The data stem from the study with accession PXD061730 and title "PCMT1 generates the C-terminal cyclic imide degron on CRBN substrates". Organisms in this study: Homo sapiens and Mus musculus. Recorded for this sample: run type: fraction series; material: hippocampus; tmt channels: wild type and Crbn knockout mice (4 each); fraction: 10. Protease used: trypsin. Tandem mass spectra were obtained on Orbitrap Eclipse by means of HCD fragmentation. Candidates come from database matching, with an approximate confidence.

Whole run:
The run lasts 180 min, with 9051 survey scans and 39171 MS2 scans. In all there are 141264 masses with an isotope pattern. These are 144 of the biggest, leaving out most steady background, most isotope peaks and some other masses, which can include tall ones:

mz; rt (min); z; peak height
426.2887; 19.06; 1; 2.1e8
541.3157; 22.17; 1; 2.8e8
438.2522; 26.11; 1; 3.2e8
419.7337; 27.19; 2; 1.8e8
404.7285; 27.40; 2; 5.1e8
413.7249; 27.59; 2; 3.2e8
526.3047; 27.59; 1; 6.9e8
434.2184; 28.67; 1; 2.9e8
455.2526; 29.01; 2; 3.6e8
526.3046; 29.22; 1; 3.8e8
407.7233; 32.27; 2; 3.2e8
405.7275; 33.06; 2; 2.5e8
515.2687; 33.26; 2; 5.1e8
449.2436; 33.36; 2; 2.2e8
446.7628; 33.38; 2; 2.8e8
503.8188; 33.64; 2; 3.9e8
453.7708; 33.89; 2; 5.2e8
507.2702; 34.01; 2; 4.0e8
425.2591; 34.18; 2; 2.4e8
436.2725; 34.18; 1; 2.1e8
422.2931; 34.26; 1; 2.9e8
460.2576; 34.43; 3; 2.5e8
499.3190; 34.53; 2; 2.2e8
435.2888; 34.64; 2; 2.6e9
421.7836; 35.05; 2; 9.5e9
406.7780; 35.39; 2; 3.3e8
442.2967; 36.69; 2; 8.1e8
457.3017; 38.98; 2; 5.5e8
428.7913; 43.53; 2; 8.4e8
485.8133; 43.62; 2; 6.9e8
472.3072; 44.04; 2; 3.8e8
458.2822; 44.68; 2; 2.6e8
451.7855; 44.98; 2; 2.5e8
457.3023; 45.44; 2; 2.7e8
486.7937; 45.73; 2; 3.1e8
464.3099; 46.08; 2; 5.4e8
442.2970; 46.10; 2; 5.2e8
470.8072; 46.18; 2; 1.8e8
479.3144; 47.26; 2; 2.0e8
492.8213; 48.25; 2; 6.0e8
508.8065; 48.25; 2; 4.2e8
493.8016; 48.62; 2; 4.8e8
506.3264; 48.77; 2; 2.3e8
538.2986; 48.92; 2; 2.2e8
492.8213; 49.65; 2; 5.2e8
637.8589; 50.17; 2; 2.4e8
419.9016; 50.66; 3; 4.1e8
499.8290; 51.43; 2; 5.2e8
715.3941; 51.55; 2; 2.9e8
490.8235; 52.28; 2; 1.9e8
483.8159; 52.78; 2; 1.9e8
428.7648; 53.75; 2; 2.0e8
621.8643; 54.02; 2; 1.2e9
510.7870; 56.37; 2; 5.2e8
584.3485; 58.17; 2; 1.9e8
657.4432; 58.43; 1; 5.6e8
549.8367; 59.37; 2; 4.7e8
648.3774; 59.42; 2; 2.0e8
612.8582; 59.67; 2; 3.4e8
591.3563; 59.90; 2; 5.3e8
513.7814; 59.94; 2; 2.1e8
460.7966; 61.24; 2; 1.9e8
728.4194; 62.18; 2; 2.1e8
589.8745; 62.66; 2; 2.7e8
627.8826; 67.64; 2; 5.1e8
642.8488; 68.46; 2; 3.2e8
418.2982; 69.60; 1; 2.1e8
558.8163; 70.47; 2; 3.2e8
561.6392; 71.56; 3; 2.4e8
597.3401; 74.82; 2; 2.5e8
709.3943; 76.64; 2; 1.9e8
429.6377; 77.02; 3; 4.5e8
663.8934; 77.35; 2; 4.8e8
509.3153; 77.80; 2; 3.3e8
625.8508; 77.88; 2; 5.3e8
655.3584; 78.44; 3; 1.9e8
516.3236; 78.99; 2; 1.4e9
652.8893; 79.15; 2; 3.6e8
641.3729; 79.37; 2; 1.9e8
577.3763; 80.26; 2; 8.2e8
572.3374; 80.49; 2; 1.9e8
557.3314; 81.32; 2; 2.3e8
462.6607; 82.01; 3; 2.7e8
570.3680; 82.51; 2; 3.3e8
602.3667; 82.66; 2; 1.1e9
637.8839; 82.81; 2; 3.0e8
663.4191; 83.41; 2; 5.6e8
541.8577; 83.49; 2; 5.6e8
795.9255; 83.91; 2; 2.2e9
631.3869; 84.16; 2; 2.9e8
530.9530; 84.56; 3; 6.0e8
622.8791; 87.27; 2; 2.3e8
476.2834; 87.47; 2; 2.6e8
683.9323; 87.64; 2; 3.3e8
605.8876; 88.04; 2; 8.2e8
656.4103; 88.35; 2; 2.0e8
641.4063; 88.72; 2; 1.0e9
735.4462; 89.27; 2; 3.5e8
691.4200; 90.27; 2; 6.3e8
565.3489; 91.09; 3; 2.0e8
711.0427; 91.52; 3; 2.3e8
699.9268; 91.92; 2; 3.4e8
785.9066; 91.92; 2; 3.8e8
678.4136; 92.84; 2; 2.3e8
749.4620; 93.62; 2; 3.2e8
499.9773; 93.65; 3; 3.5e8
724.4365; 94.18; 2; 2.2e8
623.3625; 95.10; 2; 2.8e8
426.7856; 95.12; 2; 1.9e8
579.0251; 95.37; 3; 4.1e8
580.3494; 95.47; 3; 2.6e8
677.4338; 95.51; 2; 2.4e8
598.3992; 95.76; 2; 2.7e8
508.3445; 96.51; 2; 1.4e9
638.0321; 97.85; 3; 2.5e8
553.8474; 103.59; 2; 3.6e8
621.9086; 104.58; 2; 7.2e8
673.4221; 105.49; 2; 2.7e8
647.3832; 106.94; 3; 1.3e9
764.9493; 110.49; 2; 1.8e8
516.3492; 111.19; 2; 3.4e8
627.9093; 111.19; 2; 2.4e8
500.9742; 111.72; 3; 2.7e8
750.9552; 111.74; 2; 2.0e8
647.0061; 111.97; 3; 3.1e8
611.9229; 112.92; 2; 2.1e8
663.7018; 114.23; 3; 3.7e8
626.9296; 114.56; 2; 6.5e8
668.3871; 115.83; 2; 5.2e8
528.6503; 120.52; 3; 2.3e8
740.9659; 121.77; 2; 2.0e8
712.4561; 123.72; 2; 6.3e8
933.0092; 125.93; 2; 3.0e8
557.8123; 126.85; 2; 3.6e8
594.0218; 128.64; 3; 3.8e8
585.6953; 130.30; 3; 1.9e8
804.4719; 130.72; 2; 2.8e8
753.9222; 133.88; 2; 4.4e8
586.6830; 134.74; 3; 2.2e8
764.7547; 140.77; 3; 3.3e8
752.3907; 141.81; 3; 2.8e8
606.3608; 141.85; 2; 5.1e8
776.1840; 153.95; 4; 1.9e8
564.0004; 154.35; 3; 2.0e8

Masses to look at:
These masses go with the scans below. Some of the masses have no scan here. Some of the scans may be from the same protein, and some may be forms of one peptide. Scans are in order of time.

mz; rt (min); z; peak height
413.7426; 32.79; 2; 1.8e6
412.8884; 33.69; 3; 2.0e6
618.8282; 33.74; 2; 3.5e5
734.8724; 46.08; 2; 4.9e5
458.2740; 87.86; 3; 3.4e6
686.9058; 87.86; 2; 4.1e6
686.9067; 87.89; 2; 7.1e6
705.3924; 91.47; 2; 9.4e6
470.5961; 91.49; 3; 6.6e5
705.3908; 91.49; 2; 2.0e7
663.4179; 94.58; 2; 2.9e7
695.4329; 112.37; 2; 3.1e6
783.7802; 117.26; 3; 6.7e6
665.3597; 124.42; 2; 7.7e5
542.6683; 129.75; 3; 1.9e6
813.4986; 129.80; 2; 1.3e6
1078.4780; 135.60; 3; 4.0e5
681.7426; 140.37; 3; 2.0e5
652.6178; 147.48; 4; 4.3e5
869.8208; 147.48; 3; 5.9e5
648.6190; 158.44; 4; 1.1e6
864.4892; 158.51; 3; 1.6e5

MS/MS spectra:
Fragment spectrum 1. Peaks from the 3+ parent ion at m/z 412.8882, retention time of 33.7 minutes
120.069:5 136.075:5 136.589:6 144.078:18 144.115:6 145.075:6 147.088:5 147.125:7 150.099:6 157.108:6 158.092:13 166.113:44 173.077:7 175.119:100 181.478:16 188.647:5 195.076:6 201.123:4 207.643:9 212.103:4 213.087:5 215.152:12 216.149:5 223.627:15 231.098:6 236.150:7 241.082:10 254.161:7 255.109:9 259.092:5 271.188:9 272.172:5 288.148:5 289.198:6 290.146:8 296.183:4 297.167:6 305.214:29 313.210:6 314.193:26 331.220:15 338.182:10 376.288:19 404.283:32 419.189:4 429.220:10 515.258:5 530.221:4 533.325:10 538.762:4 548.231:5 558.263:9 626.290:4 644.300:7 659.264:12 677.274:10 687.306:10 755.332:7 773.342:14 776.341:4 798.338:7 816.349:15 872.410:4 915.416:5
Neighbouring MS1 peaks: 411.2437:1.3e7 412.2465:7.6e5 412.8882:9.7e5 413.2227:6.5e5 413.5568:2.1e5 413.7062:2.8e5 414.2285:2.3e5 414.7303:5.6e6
Fragment ions:
  175.12 y1
  331.22 y2
  166.11 y2(2+)
  223.63 y3(2+)
  288.15 y4(2+)
  404.28 b1
  533.33 b2
  157.11 y1-H2O
  158.09 y1-NH3
  313.21 y2-H2O
  314.19 y2-NH3
  429.22 y3-NH3
  558.26 y4-NH3
  687.31 y5-NH3
  816.35 y6-NH3
  376.29 a1
  231.10 int EE-CO
  241.08 int EE-H2O
  259.09 int EE
  530.22 int EEDR
  305.21 whole tag
Candidate: [TMTpro]-VEEEDRR (prob. 99%)
Protein: Band 4.1-like protein 3 (Epb41l3, Q9WV92)

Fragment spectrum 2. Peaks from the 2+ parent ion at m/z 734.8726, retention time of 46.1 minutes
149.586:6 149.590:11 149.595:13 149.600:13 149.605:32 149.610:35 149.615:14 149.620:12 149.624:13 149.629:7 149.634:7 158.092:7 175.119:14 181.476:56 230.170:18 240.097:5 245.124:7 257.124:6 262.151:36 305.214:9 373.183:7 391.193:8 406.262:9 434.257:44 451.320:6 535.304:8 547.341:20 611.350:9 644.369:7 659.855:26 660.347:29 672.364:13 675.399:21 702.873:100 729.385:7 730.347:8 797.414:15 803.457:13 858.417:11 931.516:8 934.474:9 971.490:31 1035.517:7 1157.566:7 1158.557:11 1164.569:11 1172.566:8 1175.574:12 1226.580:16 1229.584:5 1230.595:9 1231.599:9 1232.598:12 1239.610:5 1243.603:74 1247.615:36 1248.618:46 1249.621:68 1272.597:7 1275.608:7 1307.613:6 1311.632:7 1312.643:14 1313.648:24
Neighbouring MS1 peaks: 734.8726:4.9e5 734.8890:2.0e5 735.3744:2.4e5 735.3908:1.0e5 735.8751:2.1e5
Fragment ions:
  175.12 y1
  262.15 y2
  391.19 y3
  434.26 b1
  547.34 b2
  675.40 b3
  803.46 b4
  931.52 b5
  158.09 y1-NH3
  245.12 y2-NH3
  373.18 y3-H2O
  730.35 y6-CH4SO
  971.49 y8-CH4SO
  406.26 a1
  702.87 p-CH4SO(2+)
  305.21 whole tag
Candidate: [TMTpro]-EIQQQM[Oxidation]ESR (prob. 99%)
Protein: Kinesin-like protein KIF3B (Kif3b, Q61771)

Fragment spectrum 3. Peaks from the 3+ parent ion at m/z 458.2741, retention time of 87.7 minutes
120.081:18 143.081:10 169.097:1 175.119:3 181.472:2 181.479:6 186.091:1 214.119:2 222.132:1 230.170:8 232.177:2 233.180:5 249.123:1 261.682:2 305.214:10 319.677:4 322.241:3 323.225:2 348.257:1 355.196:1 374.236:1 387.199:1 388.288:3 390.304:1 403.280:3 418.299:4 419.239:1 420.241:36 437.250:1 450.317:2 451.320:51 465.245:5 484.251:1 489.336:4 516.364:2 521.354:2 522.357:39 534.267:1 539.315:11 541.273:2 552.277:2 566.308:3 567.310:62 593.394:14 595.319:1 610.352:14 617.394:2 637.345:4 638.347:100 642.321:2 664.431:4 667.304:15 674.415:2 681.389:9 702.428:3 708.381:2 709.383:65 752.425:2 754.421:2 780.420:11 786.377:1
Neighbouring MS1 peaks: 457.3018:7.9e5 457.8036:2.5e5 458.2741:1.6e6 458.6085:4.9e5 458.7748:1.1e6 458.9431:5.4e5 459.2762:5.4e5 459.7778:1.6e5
Fragment ions:
  451.32 y1
  522.36 y2
  261.68 y2(2+)
  593.39 y3
  664.43 y4
  420.24 b1
  567.31 b2
  638.35 b3
  709.38 b4
  780.42 b5
  539.32 a2
  610.35 a3
  681.39 a4
  752.43 a5
  143.08 int AA
  214.12 int AAA
  120.08 Imm-F
  305.21 whole tag
Candidate: [TMTpro]-DFAAAAAK[TMTpro] (prob. 99%)
Protein: Band 4.1-like protein 3 (Epb41l3, Q9WV92)

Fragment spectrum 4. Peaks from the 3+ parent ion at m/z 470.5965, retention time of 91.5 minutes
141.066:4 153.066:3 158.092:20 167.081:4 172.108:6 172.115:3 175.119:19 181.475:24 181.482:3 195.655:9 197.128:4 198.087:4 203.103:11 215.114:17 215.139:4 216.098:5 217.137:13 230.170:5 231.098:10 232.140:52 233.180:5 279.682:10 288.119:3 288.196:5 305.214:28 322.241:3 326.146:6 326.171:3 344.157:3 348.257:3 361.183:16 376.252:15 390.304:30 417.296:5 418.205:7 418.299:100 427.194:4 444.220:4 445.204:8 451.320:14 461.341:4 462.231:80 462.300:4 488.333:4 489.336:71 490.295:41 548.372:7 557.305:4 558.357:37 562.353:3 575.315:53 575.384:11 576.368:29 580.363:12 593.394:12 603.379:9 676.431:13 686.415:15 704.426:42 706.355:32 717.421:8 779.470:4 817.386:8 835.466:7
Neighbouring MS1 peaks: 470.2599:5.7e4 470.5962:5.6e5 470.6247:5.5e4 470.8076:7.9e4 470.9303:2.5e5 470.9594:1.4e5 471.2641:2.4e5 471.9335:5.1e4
Fragment ions:
  175.12 y1
  232.14 y2
  361.18 y3
  462.23 y4
  575.32 y5
  706.36 y6
  418.30 b1
  489.34 b2
  576.37 b3
  704.43 b4
  835.47 b5
  158.09 y1-NH3
  215.11 y2-NH3
  344.16 y3-NH3
  444.22 y4-H2O
  445.20 y4-NH3
  557.31 y5-H2O
  817.39 y7-NH3
  558.36 b3-H2O
  686.42 b4-H2O
  390.30 a1
  461.34 a2
  548.37 a3
  676.43 a4
  197.13 int IT-H2O
  198.09 int SQ-H2O
  203.10 int TE-CO
  215.14 int IT
  216.10 int SQ
  231.10 int TE
  288.12 int TEG
  305.21 whole tag
Candidate: [TMTpro]-IASQMITEGR (prob. 99%)
Protein: COP9 signalosome complex subunit 4 (Cops4, O88544)

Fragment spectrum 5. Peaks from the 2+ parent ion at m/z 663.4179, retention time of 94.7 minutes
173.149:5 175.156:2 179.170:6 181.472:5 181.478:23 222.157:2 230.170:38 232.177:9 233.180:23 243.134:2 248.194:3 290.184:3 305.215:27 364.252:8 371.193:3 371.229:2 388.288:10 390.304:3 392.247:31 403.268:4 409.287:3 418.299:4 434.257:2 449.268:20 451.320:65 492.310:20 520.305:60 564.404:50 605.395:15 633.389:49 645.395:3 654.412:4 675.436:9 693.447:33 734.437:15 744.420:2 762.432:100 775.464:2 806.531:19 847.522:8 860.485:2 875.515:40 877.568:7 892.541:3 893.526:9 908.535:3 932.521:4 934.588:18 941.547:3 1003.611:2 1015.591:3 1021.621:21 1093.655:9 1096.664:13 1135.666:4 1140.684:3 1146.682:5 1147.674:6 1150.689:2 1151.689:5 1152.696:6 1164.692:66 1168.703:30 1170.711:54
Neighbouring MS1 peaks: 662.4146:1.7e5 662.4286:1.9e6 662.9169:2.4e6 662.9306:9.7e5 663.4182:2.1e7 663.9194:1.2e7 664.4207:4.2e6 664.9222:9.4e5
Fragment ions:
  451.32 y1
  564.40 y2
  693.45 y3
  806.53 y4
  877.57 y5
  934.59 y6
  392.25 b1
  449.27 b2
  520.31 b3
  633.39 b4
  762.43 b5
  875.52 b6
  675.44 y3-H2O
  744.42 b5-H2O
  364.25 a1
  492.31 a3
  605.40 a4
  734.44 a5
  847.52 a6
  654.41 p-H2O(2+)
  243.13 int IE
  371.19 int GAIE
  305.22 whole tag
Candidate: [TMTpro]-SGAIEIK[TMTpro] (prob. 75%)

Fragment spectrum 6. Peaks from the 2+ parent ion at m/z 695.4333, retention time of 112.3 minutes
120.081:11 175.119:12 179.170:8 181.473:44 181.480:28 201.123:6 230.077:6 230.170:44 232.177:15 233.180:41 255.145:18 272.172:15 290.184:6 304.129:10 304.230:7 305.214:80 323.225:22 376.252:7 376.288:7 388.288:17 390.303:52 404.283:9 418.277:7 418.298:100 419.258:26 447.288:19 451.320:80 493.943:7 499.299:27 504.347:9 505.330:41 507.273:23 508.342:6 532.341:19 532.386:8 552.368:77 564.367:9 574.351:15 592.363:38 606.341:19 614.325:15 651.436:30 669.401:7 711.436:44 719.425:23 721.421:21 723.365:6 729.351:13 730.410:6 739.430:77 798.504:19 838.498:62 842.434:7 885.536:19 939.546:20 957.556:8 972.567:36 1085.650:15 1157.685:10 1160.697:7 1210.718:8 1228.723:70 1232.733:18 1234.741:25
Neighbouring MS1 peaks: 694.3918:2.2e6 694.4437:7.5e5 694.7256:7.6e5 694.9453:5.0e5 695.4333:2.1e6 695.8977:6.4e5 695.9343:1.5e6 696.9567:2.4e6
Fragment ions:
  451.32 y1
  552.37 y2
  651.44 y3
  798.50 y4
  885.54 y5
  972.57 y6
  418.30 b1
  505.33 b2
  592.36 b3
  739.43 b4
  838.50 b5
  939.55 b6
  574.35 b3-H2O
  721.42 b4-H2O
  390.30 a1
  564.37 a3
  711.44 a4
  201.12 int VT
  120.08 Imm-F
  305.21 whole tag
Candidate: [TMTpro]-LSSFVTK[TMTpro] (prob. 99%)
Protein: Kinesin-like protein KIF3B (Kif3b, Q61771) (or a close relative)

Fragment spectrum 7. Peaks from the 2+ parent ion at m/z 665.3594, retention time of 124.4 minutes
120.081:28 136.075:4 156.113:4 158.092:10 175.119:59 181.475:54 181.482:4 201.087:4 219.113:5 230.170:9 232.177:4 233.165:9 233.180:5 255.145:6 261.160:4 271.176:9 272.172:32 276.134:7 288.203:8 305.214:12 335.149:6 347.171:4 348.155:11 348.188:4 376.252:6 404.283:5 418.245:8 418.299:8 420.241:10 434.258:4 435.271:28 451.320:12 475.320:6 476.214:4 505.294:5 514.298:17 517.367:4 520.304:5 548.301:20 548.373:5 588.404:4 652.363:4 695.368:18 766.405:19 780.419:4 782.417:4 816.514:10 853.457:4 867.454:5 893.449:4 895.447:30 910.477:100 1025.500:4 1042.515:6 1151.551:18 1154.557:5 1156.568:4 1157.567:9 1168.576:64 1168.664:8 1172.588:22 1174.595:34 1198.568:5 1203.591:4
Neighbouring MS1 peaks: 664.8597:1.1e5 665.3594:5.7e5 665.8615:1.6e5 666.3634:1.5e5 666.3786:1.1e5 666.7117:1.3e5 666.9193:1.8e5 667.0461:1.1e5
Fragment ions:
  175.12 y1
  288.20 y2
  435.27 y3
  782.42 y6
  853.46 y7
  910.48 y8
  420.24 b1
  548.30 b3
  695.37 b4
  766.41 b5
  895.45 b6
  1042.52 b7
  158.09 y1-NH3
  271.18 y2-NH3
  418.25 y3-NH3
  893.45 y8-NH3
  520.30 a3
  867.45 a6
  201.09 int AE
  219.11 int AF
  233.17 int FL-CO
  261.16 int FL
  276.13 int GAF
  347.17 int GAFA
  348.16 int FAE
  120.08 Imm-F
  305.21 whole tag
Candidate: [TMTpro]-DGAFAEFLR (prob. 99%)
Protein: Multidrug resistance-associated protein 1 (Abcc1, O35379)

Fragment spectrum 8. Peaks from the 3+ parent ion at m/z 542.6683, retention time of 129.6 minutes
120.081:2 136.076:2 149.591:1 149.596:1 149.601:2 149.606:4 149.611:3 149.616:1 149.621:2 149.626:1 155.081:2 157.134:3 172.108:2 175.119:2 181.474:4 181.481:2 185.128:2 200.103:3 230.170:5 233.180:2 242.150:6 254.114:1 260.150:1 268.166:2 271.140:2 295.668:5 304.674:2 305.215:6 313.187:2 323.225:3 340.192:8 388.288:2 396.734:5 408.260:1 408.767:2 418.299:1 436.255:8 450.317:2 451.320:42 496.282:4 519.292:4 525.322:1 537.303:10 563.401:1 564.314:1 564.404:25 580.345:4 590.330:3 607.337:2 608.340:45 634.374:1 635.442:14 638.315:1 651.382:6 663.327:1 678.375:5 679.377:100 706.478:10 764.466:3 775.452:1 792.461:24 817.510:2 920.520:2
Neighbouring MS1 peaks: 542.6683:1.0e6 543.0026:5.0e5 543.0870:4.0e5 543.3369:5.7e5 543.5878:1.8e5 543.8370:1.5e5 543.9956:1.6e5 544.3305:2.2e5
Fragment ions:
  451.32 y1
  564.40 y2
  635.44 y3
  706.48 y4
  436.26 b1
  537.30 b2
  608.34 b3
  679.38 b4
  792.46 b5
  920.52 b6
  817.51 y5-NH3
  519.29 b2-H2O
  590.33 b3-H2O
  408.26 a1
  580.35 a3
  651.38 a4
  764.47 a5
  157.13 int AL-CO
  172.11 int QA-CO
  185.13 int AL
  200.10 int QA
  242.15 int LQ
  271.14 int QAA
  313.19 int ALQ
  305.22 whole tag
Candidate: [TMTpro]-MTAALQAALK[TMTpro] (prob. 99%)
Protein: Actin-related protein 2/3 complex subunit 5 (Arpc5, Q9CPW4)

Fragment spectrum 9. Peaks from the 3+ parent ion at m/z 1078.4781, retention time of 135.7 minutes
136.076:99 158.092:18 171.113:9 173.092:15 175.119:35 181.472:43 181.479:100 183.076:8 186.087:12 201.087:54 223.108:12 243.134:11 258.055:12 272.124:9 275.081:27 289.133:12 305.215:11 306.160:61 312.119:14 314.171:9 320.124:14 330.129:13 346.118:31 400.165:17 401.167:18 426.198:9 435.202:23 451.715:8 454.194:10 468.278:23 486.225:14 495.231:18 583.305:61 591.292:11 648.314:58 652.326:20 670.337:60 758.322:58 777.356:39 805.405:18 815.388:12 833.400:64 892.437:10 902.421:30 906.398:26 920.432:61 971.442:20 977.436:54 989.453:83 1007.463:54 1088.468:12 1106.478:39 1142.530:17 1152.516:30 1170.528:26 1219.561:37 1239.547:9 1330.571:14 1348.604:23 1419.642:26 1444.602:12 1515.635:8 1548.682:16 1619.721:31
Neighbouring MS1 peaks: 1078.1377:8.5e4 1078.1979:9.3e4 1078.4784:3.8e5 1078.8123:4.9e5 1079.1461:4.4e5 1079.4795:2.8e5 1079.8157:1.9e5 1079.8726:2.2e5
Fragment ions:
  175.12 y1
  306.16 y2
  435.20 y3
  591.29 y5
  648.31 y6
  777.36 y7
  906.40 y8
  977.44 y9
  1106.48 y10
  1219.56 y11
  1348.60 y12
  1419.64 y13
  1548.68 y14
  1619.72 y15
  468.28 b1
  583.31 b2
  670.34 b3
  833.40 b4
  920.43 b5
  1007.46 b6
  1170.53 b7
  1444.60 b9
  1515.64 b10
  158.09 y1-NH3
  289.13 y2-NH3
  1088.47 y10-H2O
  652.33 b3-H2O
  815.39 b4-H2O
  902.42 b5-H2O
  989.45 b6-H2O
  1152.52 b7-H2O
  805.41 a4
  892.44 a5
  1142.53 a7
  171.11 int AV
  173.09 int AE-CO
  183.08 int AE-H2O
  186.09 int NA
  201.09 int AE
  243.13 int EI
  272.12 int AEA
  275.08 int C[Carbamidomethyl]N
  312.12 int EAE-H2O
  314.17 int AEI
  330.13 int EAE
  346.12 int C[Carbamidomethyl]NA
  401.17 int AEAE
  136.08 Imm-Y
  305.22 whole tag
Candidate: [TMTpro]-YDSYSSYC[Carbamidomethyl]NAVAEAEIEAEEGGVEMR (prob. 99%)
Protein: Sodium-dependent phosphate transporter 2 (Slc20a2, Q80UP8)

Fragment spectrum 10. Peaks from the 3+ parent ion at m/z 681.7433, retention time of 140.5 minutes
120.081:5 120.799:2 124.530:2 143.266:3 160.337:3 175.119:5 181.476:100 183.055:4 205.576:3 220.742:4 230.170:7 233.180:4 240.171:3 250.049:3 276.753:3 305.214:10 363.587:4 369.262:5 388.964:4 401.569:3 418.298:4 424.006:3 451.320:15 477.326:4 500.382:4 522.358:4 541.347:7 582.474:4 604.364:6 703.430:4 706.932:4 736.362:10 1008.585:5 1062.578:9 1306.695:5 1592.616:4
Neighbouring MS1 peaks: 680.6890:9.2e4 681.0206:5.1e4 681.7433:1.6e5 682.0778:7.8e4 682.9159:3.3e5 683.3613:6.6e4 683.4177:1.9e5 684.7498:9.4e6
Fragment ions: no assignments
Candidate: unknown

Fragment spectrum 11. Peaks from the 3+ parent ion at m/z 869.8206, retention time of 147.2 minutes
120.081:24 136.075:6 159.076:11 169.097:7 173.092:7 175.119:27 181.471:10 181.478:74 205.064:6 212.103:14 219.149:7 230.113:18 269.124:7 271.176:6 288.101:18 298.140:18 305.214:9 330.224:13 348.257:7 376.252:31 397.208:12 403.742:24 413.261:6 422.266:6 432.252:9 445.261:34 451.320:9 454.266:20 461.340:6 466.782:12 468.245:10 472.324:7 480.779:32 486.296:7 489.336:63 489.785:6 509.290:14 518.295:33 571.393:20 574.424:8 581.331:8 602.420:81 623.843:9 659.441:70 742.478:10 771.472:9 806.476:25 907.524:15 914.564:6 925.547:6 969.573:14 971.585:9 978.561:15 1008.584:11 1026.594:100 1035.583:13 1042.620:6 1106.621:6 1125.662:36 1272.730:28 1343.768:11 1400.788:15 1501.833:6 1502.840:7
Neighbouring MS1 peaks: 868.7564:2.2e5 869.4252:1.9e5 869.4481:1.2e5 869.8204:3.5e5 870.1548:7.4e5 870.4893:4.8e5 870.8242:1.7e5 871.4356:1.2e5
Fragment ions:
  175.12 y1
  472.32 y4
  571.39 y5
  771.47 y7
  969.57 y9
  1026.59 y10
  1125.66 y11
  1272.73 y12
  1343.77 y13
  1400.79 y14
  1501.83 y15
  376.25 b1
  489.34 b2
  602.42 b3
  659.44 b4
  806.48 b5
  907.52 b6
  978.56 b7
  1035.58 b8
  1106.62 b9
  271.18 y2-NH3
  1008.58 y10-H2O
  742.48 b5-CH4SO
  914.56 b7-CH4SO
  971.59 b8-CH4SO
  1042.62 b9-CH4SO
  348.26 a1
  461.34 a2
  574.42 a3
  159.08 int TG
  169.10 int PA
  173.09 int TA
  205.06 int GM[Oxidation]
  212.10 int TAG-H2O
  230.11 int TAG
  298.14 int PAE
  397.21 int PAEV
  468.25 int PAEVA
  581.33 int PAEVAL
  120.08 Imm-F
  305.21 whole tag
  1502.84 y15 M+1
Candidate: [TMTpro]-ALIGM[Oxidation]TAGATGAFVGTPAEVALIR (prob. 99%)
Protein: Mitochondrial 2-oxoglutarate/malate carrier protein (Slc25a11, Q9CR62)

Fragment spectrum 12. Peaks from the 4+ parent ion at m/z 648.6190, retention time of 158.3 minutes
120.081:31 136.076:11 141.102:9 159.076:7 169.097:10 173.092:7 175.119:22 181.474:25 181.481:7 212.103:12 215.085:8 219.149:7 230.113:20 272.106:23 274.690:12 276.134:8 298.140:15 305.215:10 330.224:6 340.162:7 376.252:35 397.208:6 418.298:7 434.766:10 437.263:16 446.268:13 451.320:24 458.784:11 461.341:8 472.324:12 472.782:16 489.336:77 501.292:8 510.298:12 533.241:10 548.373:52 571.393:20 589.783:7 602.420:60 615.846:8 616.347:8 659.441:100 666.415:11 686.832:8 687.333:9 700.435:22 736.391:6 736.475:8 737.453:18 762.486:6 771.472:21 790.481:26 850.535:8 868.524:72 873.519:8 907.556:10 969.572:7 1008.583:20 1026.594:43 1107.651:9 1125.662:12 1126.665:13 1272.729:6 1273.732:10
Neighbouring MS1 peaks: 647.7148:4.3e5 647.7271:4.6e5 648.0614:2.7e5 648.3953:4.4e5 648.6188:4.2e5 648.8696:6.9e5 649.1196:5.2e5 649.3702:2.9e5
Compared with scan 11, this peptide measures about 15.99 Da lighter. Shared peaks include that scan's y1, y4, y5, y7, y9, y10, y11 and y12. Moved by the same mass: scan 11's b5 to 790.48.
Fragment ions:
  175.12 y1
  472.32 y4
  571.39 y5
  700.44 y6
  771.47 y7
  868.52 y8
  434.77 y8(2+)
  969.57 y9
  1026.59 y10
  1125.66 y11
  1272.73 y12
  376.25 b1
  489.34 b2
  602.42 b3
  659.44 b4
  790.48 b5
  1008.58 y10-H2O
  1107.65 y11-H2O
  873.52 b6-H2O
  461.34 a2
  762.49 a5
  141.10 int PA-CO
  159.08 int TG
  169.10 int PA
  173.09 int TA
  212.10 int TAG-H2O
  230.11 int TAG
  276.13 int GAF
  298.14 int PAE
  397.21 int PAEV
  120.08 Imm-F
  305.22 whole tag
  1126.67 y11 M+1
Candidate: [TMTpro]-ALIGMTAGATGAFVGTPAEVALIR (prob. 99%)
Protein: Mitochondrial 2-oxoglutarate/malate carrier protein (Slc25a11, Q9CR62)

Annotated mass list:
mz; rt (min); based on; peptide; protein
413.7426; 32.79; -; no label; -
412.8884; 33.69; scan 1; [TMTpro]-VEEEDRR; Epb41l3
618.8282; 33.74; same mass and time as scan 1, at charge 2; [TMTpro]-VEEEDRR; Epb41l3
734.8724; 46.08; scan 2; [TMTpro]-EIQQQM[Oxidation]ESR; Kif3b
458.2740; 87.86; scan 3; [TMTpro]-DFAAAAAK[TMTpro]; Epb41l3
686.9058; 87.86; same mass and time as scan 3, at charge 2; [TMTpro]-DFAAAAAK[TMTpro]; Epb41l3
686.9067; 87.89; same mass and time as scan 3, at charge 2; [TMTpro]-DFAAAAAK[TMTpro]; Epb41l3
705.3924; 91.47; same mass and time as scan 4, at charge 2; [TMTpro]-IASQMITEGR; Cops4
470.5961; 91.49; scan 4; [TMTpro]-IASQMITEGR; Cops4
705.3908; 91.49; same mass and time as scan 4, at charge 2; [TMTpro]-IASQMITEGR; Cops4
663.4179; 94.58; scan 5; [TMTpro]-SGAIEIK[TMTpro] (uncertain); -
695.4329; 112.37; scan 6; [TMTpro]-LSSFVTK[TMTpro]; Kif3b (or a close relative)
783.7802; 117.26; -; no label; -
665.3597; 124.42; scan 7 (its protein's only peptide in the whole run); [TMTpro]-DGAFAEFLR; Abcc1 (rests on one peptide)
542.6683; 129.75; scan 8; [TMTpro]-MTAALQAALK[TMTpro]; Arpc5
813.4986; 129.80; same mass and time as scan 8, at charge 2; [TMTpro]-MTAALQAALK[TMTpro]; Arpc5
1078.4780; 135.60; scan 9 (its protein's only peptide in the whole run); [TMTpro]-YDSYSSYC[Carbamidomethyl]NAVAEAEIEAEEGGVEMR; Slc20a2 (rests on one peptide)
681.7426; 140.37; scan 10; no label; -
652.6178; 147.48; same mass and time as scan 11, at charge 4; [TMTpro]-ALIGM[Oxidation]TAGATGAFVGTPAEVALIR; Slc25a11
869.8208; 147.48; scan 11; [TMTpro]-ALIGM[Oxidation]TAGATGAFVGTPAEVALIR; Slc25a11
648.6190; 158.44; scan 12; [TMTpro]-ALIGMTAGATGAFVGTPAEVALIR; Slc25a11
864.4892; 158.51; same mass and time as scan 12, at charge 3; [TMTpro]-ALIGMTAGATGAFVGTPAEVALIR; Slc25a11

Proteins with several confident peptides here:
- Scans 1 and 3: 2 peptides of Band 4.1-like protein 3 (Epb41l3, Q9WV92). These scans cover residues 76-83 and 505-511 of its 929 residues.
- Scans 2 and 6: 2 peptides of Kinesin-like protein KIF3B (Kif3b, Q61771). These scans cover residues 179-185 and 508-516 of its 747 residues. 1 of the peptides could also come from a close relative.